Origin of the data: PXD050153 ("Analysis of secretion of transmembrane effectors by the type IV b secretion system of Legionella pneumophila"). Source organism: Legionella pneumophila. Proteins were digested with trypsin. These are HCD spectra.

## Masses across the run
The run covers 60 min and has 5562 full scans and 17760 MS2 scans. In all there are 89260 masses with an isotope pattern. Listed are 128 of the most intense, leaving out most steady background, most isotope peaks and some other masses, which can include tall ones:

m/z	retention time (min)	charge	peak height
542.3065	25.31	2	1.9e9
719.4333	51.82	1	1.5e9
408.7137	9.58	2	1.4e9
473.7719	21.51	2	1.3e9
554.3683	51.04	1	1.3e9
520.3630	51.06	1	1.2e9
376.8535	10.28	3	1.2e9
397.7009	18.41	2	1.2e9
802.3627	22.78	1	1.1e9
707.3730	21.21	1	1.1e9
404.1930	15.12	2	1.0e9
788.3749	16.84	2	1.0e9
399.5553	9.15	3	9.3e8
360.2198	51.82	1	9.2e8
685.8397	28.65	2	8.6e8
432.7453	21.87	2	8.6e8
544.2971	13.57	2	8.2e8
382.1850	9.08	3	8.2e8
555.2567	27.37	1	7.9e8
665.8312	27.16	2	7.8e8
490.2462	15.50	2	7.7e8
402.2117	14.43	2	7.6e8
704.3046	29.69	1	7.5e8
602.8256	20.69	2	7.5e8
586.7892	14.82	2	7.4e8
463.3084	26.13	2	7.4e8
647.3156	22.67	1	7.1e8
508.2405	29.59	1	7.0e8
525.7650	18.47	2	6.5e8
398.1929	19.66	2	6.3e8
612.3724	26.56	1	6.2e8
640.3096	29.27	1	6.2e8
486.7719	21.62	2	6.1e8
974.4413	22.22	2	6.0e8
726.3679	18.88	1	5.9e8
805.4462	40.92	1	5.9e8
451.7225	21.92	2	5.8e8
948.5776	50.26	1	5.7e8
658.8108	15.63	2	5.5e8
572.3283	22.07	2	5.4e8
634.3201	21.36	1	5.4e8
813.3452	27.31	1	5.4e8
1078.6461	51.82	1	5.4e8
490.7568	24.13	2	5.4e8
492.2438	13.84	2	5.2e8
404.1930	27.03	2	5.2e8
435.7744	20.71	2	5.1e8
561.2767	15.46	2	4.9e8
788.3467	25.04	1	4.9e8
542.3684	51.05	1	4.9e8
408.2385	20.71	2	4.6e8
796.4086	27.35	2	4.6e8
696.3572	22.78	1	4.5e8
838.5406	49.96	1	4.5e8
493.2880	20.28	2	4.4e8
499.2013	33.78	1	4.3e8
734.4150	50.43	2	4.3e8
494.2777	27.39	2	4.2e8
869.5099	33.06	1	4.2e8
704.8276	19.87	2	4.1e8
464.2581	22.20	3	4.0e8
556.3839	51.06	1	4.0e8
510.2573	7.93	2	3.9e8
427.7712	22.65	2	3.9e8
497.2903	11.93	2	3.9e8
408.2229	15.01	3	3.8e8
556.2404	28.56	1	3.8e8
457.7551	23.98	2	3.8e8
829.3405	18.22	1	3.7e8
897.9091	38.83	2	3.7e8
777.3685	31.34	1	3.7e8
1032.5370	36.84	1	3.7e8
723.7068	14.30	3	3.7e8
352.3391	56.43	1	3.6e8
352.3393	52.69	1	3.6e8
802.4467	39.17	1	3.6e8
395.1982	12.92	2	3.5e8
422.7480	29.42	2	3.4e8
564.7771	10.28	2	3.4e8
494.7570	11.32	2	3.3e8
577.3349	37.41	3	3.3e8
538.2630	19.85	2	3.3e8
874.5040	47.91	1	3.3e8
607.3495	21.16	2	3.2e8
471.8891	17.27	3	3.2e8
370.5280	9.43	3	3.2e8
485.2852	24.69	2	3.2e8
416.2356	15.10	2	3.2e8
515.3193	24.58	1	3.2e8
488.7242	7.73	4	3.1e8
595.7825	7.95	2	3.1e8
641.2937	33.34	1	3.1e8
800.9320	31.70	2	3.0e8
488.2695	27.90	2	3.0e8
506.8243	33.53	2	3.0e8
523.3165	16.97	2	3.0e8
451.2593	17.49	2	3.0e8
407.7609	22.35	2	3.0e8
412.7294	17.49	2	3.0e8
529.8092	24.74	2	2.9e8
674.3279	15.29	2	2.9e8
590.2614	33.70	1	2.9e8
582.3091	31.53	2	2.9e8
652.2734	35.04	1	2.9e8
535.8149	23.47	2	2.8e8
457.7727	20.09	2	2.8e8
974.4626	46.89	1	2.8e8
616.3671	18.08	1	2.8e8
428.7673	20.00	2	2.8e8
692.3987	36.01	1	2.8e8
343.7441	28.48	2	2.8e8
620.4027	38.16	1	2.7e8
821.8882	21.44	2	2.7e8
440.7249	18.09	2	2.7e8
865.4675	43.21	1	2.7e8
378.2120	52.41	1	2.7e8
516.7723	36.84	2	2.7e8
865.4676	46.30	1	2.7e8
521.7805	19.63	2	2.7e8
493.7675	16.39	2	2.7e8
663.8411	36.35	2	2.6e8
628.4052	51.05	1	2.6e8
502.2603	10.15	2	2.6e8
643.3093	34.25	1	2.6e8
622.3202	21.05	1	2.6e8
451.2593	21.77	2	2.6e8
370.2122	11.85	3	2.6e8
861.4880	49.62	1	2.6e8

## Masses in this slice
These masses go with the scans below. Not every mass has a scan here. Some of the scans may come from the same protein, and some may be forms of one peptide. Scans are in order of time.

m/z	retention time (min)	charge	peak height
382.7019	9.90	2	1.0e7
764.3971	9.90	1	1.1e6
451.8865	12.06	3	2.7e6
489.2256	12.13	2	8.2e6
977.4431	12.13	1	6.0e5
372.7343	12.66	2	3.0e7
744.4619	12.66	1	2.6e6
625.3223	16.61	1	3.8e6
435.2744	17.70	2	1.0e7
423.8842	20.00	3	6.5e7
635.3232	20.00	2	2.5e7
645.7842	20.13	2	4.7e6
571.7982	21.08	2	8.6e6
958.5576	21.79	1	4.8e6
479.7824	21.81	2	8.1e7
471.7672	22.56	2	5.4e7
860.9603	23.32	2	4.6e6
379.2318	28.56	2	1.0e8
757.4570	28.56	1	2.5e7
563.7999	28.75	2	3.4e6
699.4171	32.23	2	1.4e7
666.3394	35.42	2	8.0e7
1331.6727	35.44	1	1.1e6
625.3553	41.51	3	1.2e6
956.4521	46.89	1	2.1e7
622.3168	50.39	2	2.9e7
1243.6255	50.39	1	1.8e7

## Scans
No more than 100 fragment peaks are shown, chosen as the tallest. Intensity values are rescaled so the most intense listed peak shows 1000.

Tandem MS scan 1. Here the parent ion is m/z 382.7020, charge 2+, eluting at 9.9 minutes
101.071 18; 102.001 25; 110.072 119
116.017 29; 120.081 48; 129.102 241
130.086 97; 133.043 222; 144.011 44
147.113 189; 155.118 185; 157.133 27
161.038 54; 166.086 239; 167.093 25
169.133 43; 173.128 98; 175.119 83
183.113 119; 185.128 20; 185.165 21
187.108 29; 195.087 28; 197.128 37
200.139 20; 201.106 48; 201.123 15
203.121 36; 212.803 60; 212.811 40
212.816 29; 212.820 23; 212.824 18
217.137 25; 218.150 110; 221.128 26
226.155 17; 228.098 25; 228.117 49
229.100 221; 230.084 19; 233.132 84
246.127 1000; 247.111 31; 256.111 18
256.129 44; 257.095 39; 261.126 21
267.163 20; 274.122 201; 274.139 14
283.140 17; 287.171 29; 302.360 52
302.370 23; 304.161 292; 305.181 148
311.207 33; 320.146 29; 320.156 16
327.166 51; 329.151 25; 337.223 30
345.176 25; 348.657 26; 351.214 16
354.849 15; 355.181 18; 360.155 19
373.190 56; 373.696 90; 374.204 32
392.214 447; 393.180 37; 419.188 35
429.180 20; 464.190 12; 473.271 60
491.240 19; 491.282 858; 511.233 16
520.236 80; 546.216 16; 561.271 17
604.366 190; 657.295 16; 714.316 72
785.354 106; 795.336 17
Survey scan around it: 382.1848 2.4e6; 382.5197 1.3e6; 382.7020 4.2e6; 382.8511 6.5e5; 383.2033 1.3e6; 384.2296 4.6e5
Annotation:
ion	m/z
y1 +K	147.113
y2 +A	218.150
y3 +S	305.181
y4 +S	392.214
y5 +V	491.282
y6 +L	604.366
b2 +C(cam)L	274.122
b3 +V	373.190
y1-H2O	129.102
y1-NH3	130.086
y2-H2O	200.139
y2-NH3	201.123
y3-H2O	287.171
y4-H2O	374.204
y5-H2O	473.271
b2-H2O	256.111
b3-H2O	355.181
a1	133.043
a2	246.127
prec-H2O++	373.696
VS internal	187.108
VSS-H2O internal	256.129
VSS internal	274.139
VSSA internal	345.176
Suggested sequence: C(cam)LVSSAK
Confidence: 0.99

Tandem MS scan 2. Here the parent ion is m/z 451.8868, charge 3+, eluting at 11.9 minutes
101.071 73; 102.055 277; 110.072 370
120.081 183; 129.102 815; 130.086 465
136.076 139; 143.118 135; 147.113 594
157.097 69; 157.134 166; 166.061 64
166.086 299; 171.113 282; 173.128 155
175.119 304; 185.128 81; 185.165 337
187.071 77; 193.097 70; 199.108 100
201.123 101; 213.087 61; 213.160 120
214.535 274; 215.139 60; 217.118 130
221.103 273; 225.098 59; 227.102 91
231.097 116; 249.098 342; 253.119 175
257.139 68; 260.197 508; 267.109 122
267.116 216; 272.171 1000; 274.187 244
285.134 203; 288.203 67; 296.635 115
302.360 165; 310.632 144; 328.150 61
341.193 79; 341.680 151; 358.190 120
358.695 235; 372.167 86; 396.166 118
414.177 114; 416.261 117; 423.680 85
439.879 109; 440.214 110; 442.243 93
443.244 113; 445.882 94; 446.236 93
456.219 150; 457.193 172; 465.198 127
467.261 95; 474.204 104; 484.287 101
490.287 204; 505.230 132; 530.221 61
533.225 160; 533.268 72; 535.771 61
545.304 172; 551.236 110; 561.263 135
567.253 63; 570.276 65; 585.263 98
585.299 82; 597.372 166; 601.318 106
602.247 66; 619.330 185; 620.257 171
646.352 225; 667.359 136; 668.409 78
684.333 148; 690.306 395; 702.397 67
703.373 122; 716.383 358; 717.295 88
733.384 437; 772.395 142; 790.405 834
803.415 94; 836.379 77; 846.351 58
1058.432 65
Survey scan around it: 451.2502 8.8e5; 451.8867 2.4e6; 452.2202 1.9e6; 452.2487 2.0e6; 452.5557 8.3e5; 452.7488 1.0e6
Annotation:
ion	m/z
y1 +K	147.113
y2 +I	260.197
y4 +TE	490.287
y5 +E	619.330
y6 +P	716.383
y6++	358.695
y7 +S	803.415
b2 +EH	267.109
b3 +F	414.177
b4 +H	551.236
y1-H2O	129.102
y1-NH3	130.086
y5-H2O	601.318
b2-H2O	249.098
b3-H2O	396.166
b4-H2O	533.225
b4-H2O++	267.116
b5-H2O	620.257
b5-H2O++	310.632
b7-H2O	846.351
b7-H2O++	423.680
b8-H2O++	474.204
a1	102.055
prec-H2O+++	445.882
PET internal	328.150
FHS internal	372.167
PETE internal	457.193
PETEI internal	570.276
imm(H)	110.072
imm(F)	120.081
Suggested sequence: EHFHSPETEIK
Confidence: 0.99

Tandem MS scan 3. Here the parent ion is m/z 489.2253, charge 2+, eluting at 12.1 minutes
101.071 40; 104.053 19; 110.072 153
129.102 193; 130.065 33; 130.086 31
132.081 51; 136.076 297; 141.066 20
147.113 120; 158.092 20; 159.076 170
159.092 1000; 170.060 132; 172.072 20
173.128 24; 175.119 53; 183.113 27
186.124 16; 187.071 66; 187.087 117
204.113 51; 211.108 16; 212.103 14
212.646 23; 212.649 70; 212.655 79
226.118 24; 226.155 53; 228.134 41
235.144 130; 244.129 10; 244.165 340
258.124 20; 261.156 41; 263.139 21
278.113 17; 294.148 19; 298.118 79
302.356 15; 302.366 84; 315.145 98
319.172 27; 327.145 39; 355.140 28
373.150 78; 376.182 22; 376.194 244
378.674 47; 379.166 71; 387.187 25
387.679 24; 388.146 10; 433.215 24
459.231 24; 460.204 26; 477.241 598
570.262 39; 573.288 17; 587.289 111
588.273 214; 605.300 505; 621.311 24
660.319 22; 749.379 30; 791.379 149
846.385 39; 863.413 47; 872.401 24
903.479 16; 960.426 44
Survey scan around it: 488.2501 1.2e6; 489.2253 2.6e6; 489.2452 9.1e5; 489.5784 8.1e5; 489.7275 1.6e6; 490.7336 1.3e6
Annotation:
ion	m/z
y1 +R	175.119
y3 +GS	319.172
y4 +G	376.194
y5 +T	477.241
y6 +Q	605.300
y7 +W	791.379
b2 +DA	187.071
b3 +W	373.150
y1-NH3	158.092
y5-H2O	459.231
y6-H2O	587.289
y6-NH3	588.273
y6-H2O++	294.148
y7-H2O++	387.187
y7-NH3++	387.679
b3-H2O	355.140
a2	159.076
AW internal	258.124
WQ internal	315.145
imm(Q)	101.071
imm(W)	159.092
Suggested sequence: DAWQTGGSR
Confidence: 0.99

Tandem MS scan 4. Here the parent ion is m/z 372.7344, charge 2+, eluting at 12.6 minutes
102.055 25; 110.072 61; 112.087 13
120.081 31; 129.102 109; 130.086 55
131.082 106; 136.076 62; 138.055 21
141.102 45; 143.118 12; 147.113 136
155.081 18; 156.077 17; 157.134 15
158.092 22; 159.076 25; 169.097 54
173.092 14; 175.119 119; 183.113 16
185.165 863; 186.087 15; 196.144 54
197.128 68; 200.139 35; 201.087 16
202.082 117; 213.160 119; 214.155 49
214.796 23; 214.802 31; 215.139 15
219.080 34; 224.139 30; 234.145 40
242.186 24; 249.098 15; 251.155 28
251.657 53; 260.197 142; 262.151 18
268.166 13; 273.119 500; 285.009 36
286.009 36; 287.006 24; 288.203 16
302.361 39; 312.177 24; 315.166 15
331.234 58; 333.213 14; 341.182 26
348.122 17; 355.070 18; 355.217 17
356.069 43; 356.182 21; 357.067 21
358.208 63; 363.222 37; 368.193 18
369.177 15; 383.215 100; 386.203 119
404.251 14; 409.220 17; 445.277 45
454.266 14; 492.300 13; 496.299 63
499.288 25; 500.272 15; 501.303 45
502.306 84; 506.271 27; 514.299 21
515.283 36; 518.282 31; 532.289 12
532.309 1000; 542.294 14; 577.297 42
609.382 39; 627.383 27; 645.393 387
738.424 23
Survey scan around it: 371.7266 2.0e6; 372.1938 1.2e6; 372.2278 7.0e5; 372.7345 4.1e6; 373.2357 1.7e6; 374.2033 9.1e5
Annotation:
ion	m/z
y1 +K	147.113
y2 +L	260.197
y3 +A	331.234
y4 +N	445.277
y5 +S	532.309
y6 +I	645.393
b2 +VI	213.160
y1-H2O	129.102
y1-NH3	130.086
y2-H2O	242.186
y5-H2O	514.299
y5-NH3	515.283
y6-H2O	627.383
a2	185.165
NA-CO internal	158.092
NA internal	186.087
SN internal	202.082
SNA internal	273.119
ISN internal	315.166
ISNA internal	386.203
Suggested sequence: VISNALK
Confidence: 0.99

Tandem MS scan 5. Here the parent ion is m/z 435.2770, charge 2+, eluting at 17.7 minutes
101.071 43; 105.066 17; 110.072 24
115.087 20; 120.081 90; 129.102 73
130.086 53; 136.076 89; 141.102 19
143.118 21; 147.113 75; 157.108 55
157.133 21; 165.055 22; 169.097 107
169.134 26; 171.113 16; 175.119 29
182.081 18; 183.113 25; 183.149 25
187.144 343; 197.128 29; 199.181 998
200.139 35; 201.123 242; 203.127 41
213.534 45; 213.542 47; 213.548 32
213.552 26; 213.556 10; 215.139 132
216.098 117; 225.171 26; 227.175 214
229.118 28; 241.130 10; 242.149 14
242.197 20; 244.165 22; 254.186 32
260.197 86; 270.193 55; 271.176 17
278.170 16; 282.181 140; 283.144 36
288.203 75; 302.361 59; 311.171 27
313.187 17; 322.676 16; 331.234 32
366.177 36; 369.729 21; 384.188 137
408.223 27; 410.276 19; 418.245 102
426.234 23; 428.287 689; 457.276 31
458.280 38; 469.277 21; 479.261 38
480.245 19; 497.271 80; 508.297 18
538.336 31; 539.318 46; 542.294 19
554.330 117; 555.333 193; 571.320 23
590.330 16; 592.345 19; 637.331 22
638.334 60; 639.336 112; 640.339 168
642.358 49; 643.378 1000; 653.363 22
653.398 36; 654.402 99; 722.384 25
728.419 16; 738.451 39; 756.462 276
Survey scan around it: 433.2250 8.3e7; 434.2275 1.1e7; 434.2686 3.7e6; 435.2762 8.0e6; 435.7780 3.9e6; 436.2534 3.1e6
Annotation:
ion	m/z
y1 +K	147.113
y2 +I	260.197
y3 +A	331.234
y4 +P	428.287
y6 +SQ	643.378
y7 +L	756.462
b2 +LL	227.175
b5 +SQP	539.318
y1-H2O	129.102
y1-NH3	130.086
y4-H2O	410.276
y6-H2O++	313.187
y7-H2O	738.451
y7-H2O++	369.729
b6-H2O	592.345
a2	199.181
PA-CO internal	141.102
PA internal	169.097
LS-H2O internal	183.113
LS internal	201.123
SQ internal	216.098
PAI internal	282.181
SQPA internal	384.188
LSQP internal	426.234
imm(Q)	101.071
Suggested sequence: LLSQPAIK
Confidence: 0.99

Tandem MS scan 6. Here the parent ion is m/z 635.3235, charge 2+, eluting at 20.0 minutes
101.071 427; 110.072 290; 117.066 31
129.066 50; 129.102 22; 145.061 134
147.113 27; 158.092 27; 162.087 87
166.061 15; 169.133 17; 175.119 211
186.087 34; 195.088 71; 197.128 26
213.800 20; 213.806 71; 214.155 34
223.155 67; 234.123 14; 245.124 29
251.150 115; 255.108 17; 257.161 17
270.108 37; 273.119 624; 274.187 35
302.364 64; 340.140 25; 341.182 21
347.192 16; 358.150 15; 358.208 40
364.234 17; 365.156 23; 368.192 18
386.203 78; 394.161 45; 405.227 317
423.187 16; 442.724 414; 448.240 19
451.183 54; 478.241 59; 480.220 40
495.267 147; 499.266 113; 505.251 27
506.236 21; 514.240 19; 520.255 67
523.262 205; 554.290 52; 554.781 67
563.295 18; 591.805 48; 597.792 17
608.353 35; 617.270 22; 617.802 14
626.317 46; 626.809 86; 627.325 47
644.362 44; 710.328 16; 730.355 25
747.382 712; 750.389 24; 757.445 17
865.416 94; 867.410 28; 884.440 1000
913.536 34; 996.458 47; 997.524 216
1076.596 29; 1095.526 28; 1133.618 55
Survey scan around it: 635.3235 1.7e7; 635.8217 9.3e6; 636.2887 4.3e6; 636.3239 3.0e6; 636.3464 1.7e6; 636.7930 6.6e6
Annotation:
ion	m/z
y1 +R	175.119
y2 +V	274.187
y3 +M	405.227
y4 +D	520.255
y6 +LN	747.382
y7 +H	884.440
y7++	442.724
y8 +I	997.524
y8++	499.266
y9++ +Q	563.295
y10++ +G	591.805
b2 +SG	145.061
b3 +Q	273.119
b4 +I	386.203
b5 +H	523.262
b7 +LN	750.389
b8 +D	865.416
b9 +M	996.458
b10 +V	1095.526
y1-NH3	158.092
y2-NH3	257.161
y5-NH3	617.270
y6-NH3	730.355
y7-NH3	867.410
y9-H2O++	554.290
y9-NH3++	554.781
b3-H2O	255.108
b4-H2O	368.192
b5-H2O	505.251
b5-NH3	506.236
a2	117.066
a3	245.124
a4	358.208
a5	495.267
prec-H2O++	626.317
prec-NH3++	626.809
GQ internal	186.087
IH-CO internal	223.155
IH internal	251.150
IHL internal	364.234
HLND internal	480.220
imm(Q)	101.071
imm(H)	110.072
Suggested sequence: SGQIHLNDMVR
Confidence: 0.99

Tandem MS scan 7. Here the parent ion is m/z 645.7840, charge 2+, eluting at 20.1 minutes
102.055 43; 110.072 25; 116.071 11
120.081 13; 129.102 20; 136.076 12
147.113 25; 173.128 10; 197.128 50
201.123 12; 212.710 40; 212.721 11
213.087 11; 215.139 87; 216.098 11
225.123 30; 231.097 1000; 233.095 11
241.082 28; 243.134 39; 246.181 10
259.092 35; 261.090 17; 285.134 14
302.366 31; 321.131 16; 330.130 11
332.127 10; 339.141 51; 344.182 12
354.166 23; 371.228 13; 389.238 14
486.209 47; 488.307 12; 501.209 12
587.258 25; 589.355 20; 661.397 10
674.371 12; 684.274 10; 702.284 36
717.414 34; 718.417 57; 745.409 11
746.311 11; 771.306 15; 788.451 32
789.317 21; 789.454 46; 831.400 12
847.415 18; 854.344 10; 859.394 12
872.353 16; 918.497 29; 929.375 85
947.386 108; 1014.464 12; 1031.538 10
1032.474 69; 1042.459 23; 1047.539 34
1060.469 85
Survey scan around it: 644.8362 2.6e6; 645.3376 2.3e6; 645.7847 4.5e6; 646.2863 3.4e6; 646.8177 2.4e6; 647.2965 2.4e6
Annotation:
ion	m/z
y2 +PD	231.097
y3 +L	344.182
b3 +NSH	339.141
b4 +F	486.209
b5 +T	587.258
b6 +D	702.284
b7 +S	789.317
b9 +TG	947.386
b10 +L	1060.469
y2-H2O	213.087
b3-H2O	321.131
b6-H2O	684.274
b7-H2O	771.306
b8-H2O	872.353
b9-H2O	929.375
b10-H2O	1042.459
a10	1032.474
HF internal	285.134
HFTD internal	501.209
imm(H)	110.072
imm(F)	120.081
Suggested sequence: NSHFTDSTGLPD
Confidence: 0.99

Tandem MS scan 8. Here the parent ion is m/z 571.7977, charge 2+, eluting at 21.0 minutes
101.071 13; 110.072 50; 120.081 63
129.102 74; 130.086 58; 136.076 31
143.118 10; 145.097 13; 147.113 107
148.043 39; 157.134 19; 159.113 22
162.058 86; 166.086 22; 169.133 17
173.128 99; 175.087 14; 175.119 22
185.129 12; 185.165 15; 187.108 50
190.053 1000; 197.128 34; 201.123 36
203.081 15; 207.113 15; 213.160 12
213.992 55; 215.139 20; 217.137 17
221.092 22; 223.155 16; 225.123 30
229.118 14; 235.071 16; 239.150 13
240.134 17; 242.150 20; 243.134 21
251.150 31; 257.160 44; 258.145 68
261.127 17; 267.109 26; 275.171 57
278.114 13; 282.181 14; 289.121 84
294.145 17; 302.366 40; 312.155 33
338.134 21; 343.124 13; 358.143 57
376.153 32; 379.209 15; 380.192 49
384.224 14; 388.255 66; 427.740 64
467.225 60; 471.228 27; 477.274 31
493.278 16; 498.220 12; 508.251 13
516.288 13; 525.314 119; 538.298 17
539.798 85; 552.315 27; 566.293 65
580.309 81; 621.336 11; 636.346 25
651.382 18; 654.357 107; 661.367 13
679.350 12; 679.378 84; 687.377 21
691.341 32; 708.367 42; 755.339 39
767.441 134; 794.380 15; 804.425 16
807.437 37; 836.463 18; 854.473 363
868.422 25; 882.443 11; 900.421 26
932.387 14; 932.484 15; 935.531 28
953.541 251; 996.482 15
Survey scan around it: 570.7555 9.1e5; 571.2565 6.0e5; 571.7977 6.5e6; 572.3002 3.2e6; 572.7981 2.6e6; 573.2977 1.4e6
Annotation:
ion	m/z
y1 +K	147.113
y2 +Q	275.171
y3 +I	388.255
y4 +H	525.314
y5 +E	654.357
y6 +L	767.441
y6++	384.224
y7 +S	854.473
y7++	427.740
y8 +V	953.541
y8++	477.274
b1 +(ac)-M(ox)	190.053
b2 +V	289.121
b3 +S	376.153
b6 +LEH	755.339
b7 +I	868.422
b8 +Q	996.482
y1-H2O	129.102
y1-NH3	130.086
y2-H2O	257.160
y2-NH3	258.145
y5-H2O	636.346
y7-H2O	836.463
y8-H2O	935.531
b2-CH4SO	225.123
b3-CH4SO	312.155
b3-H2O	358.143
b4-H2O	471.228
b6-CH4SO	691.341
b7-CH4SO	804.425
b8-CH4SO	932.484
a1	162.058
a2	261.127
prec-CH4SO++	539.798
VS-CO internal	159.113
SL-CO internal	173.128
VS internal	187.108
SL internal	201.123
LE-CO internal	215.139
HI-CO internal	223.155
IQ internal	242.150
LE internal	243.134
HI internal	251.150
EH internal	267.109
HIQ internal	379.209
LEH internal	380.192
SLEH internal	467.225
LEHI internal	493.278
EHIQ internal	508.251
imm(Q)	101.071
imm(H)	110.072
Suggested sequence: (ac)-M(ox)VSLEHIQK
Confidence: 0.99

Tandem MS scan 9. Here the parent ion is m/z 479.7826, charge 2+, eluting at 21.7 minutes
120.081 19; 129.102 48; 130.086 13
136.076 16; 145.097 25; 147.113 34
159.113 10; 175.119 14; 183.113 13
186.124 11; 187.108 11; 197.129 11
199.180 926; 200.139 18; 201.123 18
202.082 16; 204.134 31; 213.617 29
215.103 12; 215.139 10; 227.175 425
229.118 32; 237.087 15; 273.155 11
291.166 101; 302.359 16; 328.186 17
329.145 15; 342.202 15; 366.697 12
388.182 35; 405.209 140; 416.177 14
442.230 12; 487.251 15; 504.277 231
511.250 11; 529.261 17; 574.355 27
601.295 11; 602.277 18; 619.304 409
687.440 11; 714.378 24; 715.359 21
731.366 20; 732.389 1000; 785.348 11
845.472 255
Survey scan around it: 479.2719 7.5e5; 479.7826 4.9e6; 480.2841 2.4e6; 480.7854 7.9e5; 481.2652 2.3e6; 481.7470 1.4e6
Annotation:
ion	m/z
y1 +K	147.113
y2 +G	204.134
y3 +S	291.166
y4 +N	405.209
y5 +V	504.277
y6 +D	619.304
y7 +I	732.389
y7++	366.697
y8 +L	845.472
b2 +IL	227.175
y1-H2O	129.102
y1-NH3	130.086
y2-H2O	186.124
y2-NH3	187.108
y3-H2O	273.155
y4-NH3	388.182
y5-NH3	487.251
y6-H2O	601.295
y6-NH3	602.277
y7-H2O	714.378
y7-NH3	715.359
a2	199.180
ID-CO internal	201.123
NS internal	202.082
DV internal	215.103
ID internal	229.118
IDV internal	328.186
DVN internal	329.145
LID internal	342.202
DVNS internal	416.177
IDVN internal	442.230
Suggested sequence: ILIDVNSGK
Confidence: 0.99

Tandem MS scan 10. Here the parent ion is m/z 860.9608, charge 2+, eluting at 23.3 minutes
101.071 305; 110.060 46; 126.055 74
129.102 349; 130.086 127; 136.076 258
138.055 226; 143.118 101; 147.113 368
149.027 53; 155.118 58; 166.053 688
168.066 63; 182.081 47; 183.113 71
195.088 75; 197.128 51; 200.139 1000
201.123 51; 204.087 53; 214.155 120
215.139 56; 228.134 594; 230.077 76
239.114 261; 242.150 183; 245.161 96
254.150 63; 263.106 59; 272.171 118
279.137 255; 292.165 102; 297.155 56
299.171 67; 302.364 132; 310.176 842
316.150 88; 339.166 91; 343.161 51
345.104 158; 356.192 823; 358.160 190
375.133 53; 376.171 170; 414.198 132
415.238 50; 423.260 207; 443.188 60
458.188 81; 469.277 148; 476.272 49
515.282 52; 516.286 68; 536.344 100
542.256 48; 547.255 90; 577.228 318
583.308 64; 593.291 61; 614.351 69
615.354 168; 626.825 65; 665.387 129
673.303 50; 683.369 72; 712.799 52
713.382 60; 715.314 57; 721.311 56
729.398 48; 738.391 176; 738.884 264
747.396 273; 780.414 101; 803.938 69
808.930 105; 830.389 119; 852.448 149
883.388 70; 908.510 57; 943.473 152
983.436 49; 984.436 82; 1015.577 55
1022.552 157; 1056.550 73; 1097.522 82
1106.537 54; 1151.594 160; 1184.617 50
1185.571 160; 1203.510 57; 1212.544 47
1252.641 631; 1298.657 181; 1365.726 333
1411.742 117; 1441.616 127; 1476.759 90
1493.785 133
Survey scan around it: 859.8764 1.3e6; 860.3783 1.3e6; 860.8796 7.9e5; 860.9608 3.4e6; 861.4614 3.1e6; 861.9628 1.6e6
Annotation:
ion	m/z
y1 +K	147.113
y2 +Y	310.176
y3 +I	423.260
y4 +I	536.344
y5 +E	665.387
y6 +D	780.414
y7 +K	908.510
y8 +N	1022.552
y9 +E	1151.594
y10 +T	1252.641
y10++	626.825
y11 +I	1365.726
y11++	683.369
y12 +Q	1493.785
y12++	747.396
y13++ +I	803.938
b2 +NI	228.134
b3 +Q	356.192
b4 +I	469.277
b10	1185.571
b10++	593.291
b11 +I	1298.657
b12 +I	1411.742
y1-H2O	129.102
y1-NH3	130.086
y2-H2O	292.165
y12-NH3	1476.759
y12-H2O++	738.391
y12-NH3++	738.884
b3-NH3	339.166
a2	200.139
prec-NH3++	852.448
IT-H2O internal	197.128
IQ-CO internal	214.155
IT internal	215.139
IQ internal	242.150
DEI internal	358.160
imm(Q)	101.071
imm(Y)	136.076
Suggested sequence: NIQITENKDEIIYK
Confidence: 0.50
Alternative assignments: NIQITENKDELIYK 0.50
Mass alone cannot separate the I and L versions.

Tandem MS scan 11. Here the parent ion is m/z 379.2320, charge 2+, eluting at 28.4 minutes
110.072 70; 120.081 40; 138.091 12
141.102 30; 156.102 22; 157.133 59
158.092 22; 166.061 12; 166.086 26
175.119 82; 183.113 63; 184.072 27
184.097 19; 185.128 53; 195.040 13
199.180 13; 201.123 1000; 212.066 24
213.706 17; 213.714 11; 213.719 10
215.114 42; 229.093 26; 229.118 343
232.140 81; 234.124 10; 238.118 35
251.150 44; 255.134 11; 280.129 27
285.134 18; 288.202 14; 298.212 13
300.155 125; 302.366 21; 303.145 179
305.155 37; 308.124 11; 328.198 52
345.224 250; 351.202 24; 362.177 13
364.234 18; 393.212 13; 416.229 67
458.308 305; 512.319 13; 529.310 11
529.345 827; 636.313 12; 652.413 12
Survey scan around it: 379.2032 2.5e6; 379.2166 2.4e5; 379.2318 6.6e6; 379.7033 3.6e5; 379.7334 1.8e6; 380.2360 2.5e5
Annotation:
ion	m/z
y1 +R	175.119
y2 +G	232.140
y3 +L	345.224
y4 +I	458.308
y5 +A	529.345
b2 +DL	229.118
b3 +A	300.155
y1-NH3	158.092
y2-NH3	215.114
y3-NH3	328.198
y5-NH3	512.319
a2	201.123
LA-CO internal	157.133
LA internal	185.128
LAI internal	298.212
Suggested sequence: DLAILGR
Confidence: 0.99

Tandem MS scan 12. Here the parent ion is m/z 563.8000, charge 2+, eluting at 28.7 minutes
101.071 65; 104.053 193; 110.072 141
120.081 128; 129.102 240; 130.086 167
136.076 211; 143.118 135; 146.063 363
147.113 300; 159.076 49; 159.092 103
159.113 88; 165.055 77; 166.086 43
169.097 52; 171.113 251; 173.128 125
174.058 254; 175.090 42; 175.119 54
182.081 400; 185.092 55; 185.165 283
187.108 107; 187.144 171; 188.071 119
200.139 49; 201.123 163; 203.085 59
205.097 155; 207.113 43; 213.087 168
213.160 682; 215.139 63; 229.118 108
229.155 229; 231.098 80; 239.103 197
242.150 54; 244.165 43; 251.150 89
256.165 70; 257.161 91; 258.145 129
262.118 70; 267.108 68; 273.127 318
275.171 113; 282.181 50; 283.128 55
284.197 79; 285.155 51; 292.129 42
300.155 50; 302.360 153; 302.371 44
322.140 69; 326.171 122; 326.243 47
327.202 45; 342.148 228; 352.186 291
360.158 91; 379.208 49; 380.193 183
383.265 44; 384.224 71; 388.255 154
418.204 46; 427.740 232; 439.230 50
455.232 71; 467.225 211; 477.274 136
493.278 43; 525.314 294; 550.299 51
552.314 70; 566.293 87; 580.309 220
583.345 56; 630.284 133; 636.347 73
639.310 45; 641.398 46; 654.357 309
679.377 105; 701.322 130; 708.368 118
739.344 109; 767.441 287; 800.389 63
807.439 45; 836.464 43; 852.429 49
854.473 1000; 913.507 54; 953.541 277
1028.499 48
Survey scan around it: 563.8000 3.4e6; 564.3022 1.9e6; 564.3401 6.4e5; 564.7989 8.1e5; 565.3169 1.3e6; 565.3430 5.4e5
Compared with scan 8, this peptide measures about 16.00 Da lighter. Shared peaks include that scan's y4, y5, y6, y6++, y7, y7++, y8 and y8++. Moved by the same mass: that scan's b1 to 174.058, b2 to 273.127, b3 to 360.158, b6 to 739.344, b7 to 852.429.
Annotation:
ion	m/z
y1 +K	147.113
y2 +Q	275.171
y3 +I	388.255
y4 +H	525.314
y5 +E	654.357
y6 +L	767.441
y6++	384.224
y7 +S	854.473
y7++	427.740
y8 +V	953.541
y8++	477.274
b1 +(ac)-M	174.058
b2 +V	273.127
b3 +S	360.158
b6 +LEH	739.344
b7 +I	852.429
y1-H2O	129.102
y1-NH3	130.086
y2-H2O	257.161
y2-NH3	258.145
y5-H2O	636.347
y7-H2O	836.464
b3-H2O	342.148
b4-H2O	455.232
a1	146.063
HIQ internal	379.208
LEH internal	380.193
SLEH internal	467.225
LEHI internal	493.278
imm(Q)	101.071
imm(M)	104.053
imm(H)	110.072
Suggested sequence: (ac)-MVSLEHIQK
Confidence: 0.99

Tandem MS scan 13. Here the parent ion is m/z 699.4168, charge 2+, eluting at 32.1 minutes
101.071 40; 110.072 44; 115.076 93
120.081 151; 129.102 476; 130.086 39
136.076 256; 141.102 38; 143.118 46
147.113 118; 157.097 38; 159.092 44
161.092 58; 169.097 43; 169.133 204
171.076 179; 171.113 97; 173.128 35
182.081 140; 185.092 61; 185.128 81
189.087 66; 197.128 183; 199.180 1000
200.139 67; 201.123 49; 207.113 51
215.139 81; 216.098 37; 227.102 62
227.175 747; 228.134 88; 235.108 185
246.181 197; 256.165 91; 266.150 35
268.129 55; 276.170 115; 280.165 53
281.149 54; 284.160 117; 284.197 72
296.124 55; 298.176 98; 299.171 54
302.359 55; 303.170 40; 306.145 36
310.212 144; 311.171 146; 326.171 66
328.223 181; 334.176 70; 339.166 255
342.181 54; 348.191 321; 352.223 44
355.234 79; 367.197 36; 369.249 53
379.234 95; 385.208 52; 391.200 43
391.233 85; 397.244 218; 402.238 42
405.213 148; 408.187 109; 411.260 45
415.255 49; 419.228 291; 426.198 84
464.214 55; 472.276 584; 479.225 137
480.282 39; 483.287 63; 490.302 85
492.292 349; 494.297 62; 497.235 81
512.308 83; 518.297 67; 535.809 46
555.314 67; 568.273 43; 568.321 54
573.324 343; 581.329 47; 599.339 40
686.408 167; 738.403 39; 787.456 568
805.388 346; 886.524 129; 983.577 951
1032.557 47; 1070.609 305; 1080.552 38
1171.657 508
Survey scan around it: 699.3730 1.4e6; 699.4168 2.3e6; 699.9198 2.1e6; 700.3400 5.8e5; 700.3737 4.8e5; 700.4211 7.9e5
Annotation:
ion	m/z
y1 +K	147.113
y2 +V	246.181
y4 +PE	472.276
y5 +T	573.324
y6 +I	686.408
y7 +T	787.456
y8 +V	886.524
y9 +P	983.577
y9++	492.292
y10 +S	1070.609
y10++	535.809
y11 +T	1171.657
b2 +LL	227.175
b3 +T	328.223
b4 +S	415.255
b5 +P	512.308
y1-H2O	129.102
y1-NH3	130.086
y5-H2O	555.314
y9-H2O++	483.287
b3-H2O	310.212
b4-H2O	397.244
b5-H2O	494.297
a2	199.180
SP-CO internal	157.097
TS-CO internal	161.092
PV-CO internal	169.133
TS-H2O internal	171.076
VT-CO internal	173.128
SP internal	185.092
TS internal	189.087
PV internal	197.128
VT internal	201.123
LT internal	215.139
PE internal	227.102
SPV-H2O internal	266.150
PVT-H2O internal	280.165
SPV internal	284.160
PVT internal	298.176
PEV internal	326.171
TSPV internal	385.208
PVTI internal	411.260
Suggested sequence: LLTSPVTITPEVK
Confidence: 0.99

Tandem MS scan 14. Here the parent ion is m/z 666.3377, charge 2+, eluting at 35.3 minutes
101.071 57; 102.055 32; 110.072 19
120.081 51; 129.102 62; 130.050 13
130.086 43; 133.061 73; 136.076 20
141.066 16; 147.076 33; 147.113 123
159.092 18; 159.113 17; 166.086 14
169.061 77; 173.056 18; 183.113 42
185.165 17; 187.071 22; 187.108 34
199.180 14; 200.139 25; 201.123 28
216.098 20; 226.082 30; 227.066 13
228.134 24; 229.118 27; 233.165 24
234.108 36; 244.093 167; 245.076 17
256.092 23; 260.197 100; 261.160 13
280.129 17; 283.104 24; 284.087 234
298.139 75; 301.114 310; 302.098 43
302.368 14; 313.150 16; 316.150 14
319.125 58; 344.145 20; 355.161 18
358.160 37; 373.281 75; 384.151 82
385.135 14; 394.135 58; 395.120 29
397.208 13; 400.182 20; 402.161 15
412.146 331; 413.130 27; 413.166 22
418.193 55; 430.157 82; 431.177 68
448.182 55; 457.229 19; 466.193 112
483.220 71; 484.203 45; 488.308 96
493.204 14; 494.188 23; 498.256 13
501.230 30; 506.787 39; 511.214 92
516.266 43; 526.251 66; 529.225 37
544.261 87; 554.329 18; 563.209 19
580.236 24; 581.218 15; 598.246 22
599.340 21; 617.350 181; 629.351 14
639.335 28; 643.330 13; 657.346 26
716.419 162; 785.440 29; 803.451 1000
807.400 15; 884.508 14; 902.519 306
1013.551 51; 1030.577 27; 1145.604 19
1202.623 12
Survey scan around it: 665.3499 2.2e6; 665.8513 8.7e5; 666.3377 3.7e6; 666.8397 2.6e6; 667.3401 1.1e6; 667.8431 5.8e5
Annotation:
ion	m/z
y1 +K	147.113
y2 +L	260.197
y3 +L	373.281
y4 +D	488.308
y5 +E	617.350
y6 +V	716.419
y7 +S	803.451
y8 +V	902.519
y9 +Q	1030.577
y10 +D	1145.604
y11 +G	1202.623
b2 +EG	187.071
b3 +D	302.098
b4 +Q	430.157
b5 +V	529.225
y1-H2O	129.102
y1-NH3	130.086
y5-H2O	599.340
y7-H2O	785.440
y8-H2O	884.508
y9-NH3	1013.551
y9-H2O++	506.787
b2-H2O	169.061
b3-H2O	284.087
b4-H2O	412.146
b4-NH3	413.130
b5-H2O	511.214
b6-H2O	598.246
a1	102.055
a4	402.161
a5	501.230
VS-CO internal	159.113
GD internal	173.056
VS internal	187.108
QV-CO internal	200.139
VE-CO internal	201.123
DQ-CO internal	216.098
ED-H2O internal	227.066
QV internal	228.134
VE internal	229.118
DQ internal	244.093
ED internal	245.076
SVE-H2O internal	298.139
GDQ internal	301.114
SVE internal	316.150
VED internal	344.145
EDL internal	358.160
GDQV internal	400.182
SVED internal	431.177
VEDL internal	457.229
imm(Q)	101.071
Suggested sequence: EGDQVSVEDLLK
Confidence: 0.99

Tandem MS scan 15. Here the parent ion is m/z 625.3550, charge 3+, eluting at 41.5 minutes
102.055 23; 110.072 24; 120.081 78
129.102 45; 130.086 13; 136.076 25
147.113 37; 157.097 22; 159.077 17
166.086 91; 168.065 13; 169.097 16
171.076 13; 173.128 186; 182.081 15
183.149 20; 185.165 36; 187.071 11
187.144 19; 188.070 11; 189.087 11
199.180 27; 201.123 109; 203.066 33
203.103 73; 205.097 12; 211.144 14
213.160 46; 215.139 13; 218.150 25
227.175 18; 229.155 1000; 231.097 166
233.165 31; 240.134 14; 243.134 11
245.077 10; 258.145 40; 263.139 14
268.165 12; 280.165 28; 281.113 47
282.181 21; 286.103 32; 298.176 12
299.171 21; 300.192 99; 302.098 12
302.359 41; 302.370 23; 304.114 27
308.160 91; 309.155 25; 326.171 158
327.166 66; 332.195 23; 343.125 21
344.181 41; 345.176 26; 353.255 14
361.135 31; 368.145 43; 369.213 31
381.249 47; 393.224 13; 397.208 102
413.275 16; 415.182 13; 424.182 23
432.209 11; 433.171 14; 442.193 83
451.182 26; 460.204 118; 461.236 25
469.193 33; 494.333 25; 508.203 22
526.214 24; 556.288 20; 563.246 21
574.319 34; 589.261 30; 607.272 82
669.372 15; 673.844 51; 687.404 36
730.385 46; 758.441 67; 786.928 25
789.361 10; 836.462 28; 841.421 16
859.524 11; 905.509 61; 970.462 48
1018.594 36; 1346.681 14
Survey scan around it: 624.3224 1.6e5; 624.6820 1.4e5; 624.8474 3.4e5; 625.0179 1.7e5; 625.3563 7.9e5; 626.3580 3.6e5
Annotation:
ion	m/z
y1 +K	147.113
y2 +A	218.150
y8	859.524
y13	1346.681
y13++	673.844
y14++ +I	730.385
y15++ +L	786.928
y16++ +V	836.462
b2 +SI	201.123
b3 +V	300.192
b4 +L	413.275
y1-H2O	129.102
y1-NH3	130.086
b3-H2O	282.181
a2	173.128
imm(E)	102.055
Suggested sequence: SIVLIGEDADKIESALAK with an M+2 precursor
Confidence: 0.85
Alternative assignments: something unlisted 0.15

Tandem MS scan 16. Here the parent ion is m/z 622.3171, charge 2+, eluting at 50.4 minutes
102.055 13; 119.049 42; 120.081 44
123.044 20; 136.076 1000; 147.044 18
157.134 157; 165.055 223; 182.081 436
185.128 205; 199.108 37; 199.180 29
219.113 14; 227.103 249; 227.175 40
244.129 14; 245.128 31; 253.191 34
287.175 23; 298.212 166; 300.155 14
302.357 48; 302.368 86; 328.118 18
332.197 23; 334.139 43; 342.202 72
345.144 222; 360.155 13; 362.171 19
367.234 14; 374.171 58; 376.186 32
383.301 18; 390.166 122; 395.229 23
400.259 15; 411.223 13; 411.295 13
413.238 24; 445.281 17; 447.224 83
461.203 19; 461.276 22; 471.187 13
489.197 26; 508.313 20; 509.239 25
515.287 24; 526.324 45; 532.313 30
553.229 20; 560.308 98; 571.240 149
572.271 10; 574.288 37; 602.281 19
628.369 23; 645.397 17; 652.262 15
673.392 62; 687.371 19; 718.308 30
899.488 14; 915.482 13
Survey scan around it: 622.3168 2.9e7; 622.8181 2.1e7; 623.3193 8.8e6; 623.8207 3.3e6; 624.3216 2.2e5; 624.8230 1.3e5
Annotation:
ion	m/z
y1 +Y	182.081
y2 +Y	345.144
y4 +PE	571.240
y5 +F	718.308
b2 +AL	185.128
b3 +I	298.212
b4 +L	411.295
b5 +D	526.324
b6 +F	673.392
b8 +PE	899.488
y4-H2O	553.229
b5-H2O	508.313
a2	157.134
a4	383.301
a6	645.397
PE-CO internal	199.108
LI-CO internal	199.180
PE internal	227.103
LI internal	227.175
FP internal	245.128
ILD internal	342.202
DFP internal	360.155
FPE internal	374.171
LDF internal	376.186
PEY internal	390.166
DFPE internal	489.197
imm(E)	102.055
imm(F)	120.081
imm(Y)	136.076
Suggested sequence: ALILDFPEYY
Confidence: 0.99

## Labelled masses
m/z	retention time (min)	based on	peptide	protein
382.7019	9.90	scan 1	C(cam)LVSSAK	serine-type D-Ala-D-Ala carboxypeptidase (A0A4T1ZLM0)
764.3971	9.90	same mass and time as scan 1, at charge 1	C(cam)LVSSAK	serine-type D-Ala-D-Ala carboxypeptidase (A0A4T1ZLM0)
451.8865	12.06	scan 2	EHFHSPETEIK	ravK
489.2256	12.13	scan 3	DAWQTGGSR	serine-type D-Ala-D-Ala carboxypeptidase (A0A4T1ZLM0)
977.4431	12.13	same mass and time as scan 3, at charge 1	DAWQTGGSR	serine-type D-Ala-D-Ala carboxypeptidase (A0A4T1ZLM0)
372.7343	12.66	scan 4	VISNALK	serine-type D-Ala-D-Ala carboxypeptidase (A0A4T1ZLM0)
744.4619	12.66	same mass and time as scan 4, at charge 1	VISNALK	serine-type D-Ala-D-Ala carboxypeptidase (A0A4T1ZLM0)
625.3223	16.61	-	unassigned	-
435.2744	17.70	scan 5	LLSQPAIK	ravK
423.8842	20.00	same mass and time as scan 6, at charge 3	SGQIHLNDMVR	serine-type D-Ala-D-Ala carboxypeptidase (A0A4T1ZLM0)
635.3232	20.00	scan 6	SGQIHLNDMVR	serine-type D-Ala-D-Ala carboxypeptidase (A0A4T1ZLM0)
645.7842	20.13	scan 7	NSHFTDSTGLPD	serine-type D-Ala-D-Ala carboxypeptidase (A0A4T1ZLM0)
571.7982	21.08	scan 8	(ac)-M(ox)VSLEHIQK	ravK
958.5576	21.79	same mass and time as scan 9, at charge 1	ILIDVNSGK	serine-type D-Ala-D-Ala carboxypeptidase (A0A4T1ZLM0)
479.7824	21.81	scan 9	ILIDVNSGK	serine-type D-Ala-D-Ala carboxypeptidase (A0A4T1ZLM0)
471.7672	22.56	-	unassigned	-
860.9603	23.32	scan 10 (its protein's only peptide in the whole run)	NIQITENKDEIIYK (I or L uncertain)	Hsp20/alpha crystallin family protein (A0A2S6F7R9) (rests on one peptide)
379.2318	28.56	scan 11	DLAILGR	serine-type D-Ala-D-Ala carboxypeptidase (A0A4T1ZLM0)
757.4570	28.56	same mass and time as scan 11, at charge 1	DLAILGR	serine-type D-Ala-D-Ala carboxypeptidase (A0A4T1ZLM0)
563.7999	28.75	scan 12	(ac)-MVSLEHIQK	ravK
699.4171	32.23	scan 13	LLTSPVTITPEVK	ravK
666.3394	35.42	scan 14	EGDQVSVEDLLK	serine-type D-Ala-D-Ala carboxypeptidase (A0A4T1ZLM0)
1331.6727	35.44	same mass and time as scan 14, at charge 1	EGDQVSVEDLLK	serine-type D-Ala-D-Ala carboxypeptidase (A0A4T1ZLM0)
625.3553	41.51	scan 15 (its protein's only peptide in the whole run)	SIVLIGEDADKIESALAK with an M+2 precursor	murD (rests on one peptide)
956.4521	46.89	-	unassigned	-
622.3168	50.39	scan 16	ALILDFPEYY	serine-type D-Ala-D-Ala carboxypeptidase (A0A4T1ZLM0)
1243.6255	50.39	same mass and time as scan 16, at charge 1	ALILDFPEYY	serine-type D-Ala-D-Ala carboxypeptidase (A0A4T1ZLM0)

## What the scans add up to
- Scans 1, 3, 4, 6, 7, 9, 11, 14 and 16: 9 peptides of serine-type D-Ala-D-Ala carboxypeptidase (JBK99_02155, A0A4T1ZLM0). These scans cover residues 84-92, 116-133, 137-145, 150-161, 201-212, 221-237 and 279-285 of its 430 residues.
- Scans 2, 5, 8, 12 and 13: 4 peptides of Dot/Icm T4SS effector RavK (ravK, A0AAN5Q718). These scans cover residues 1-9, 81-88, 212-224 and 233-243 of its 246 residues.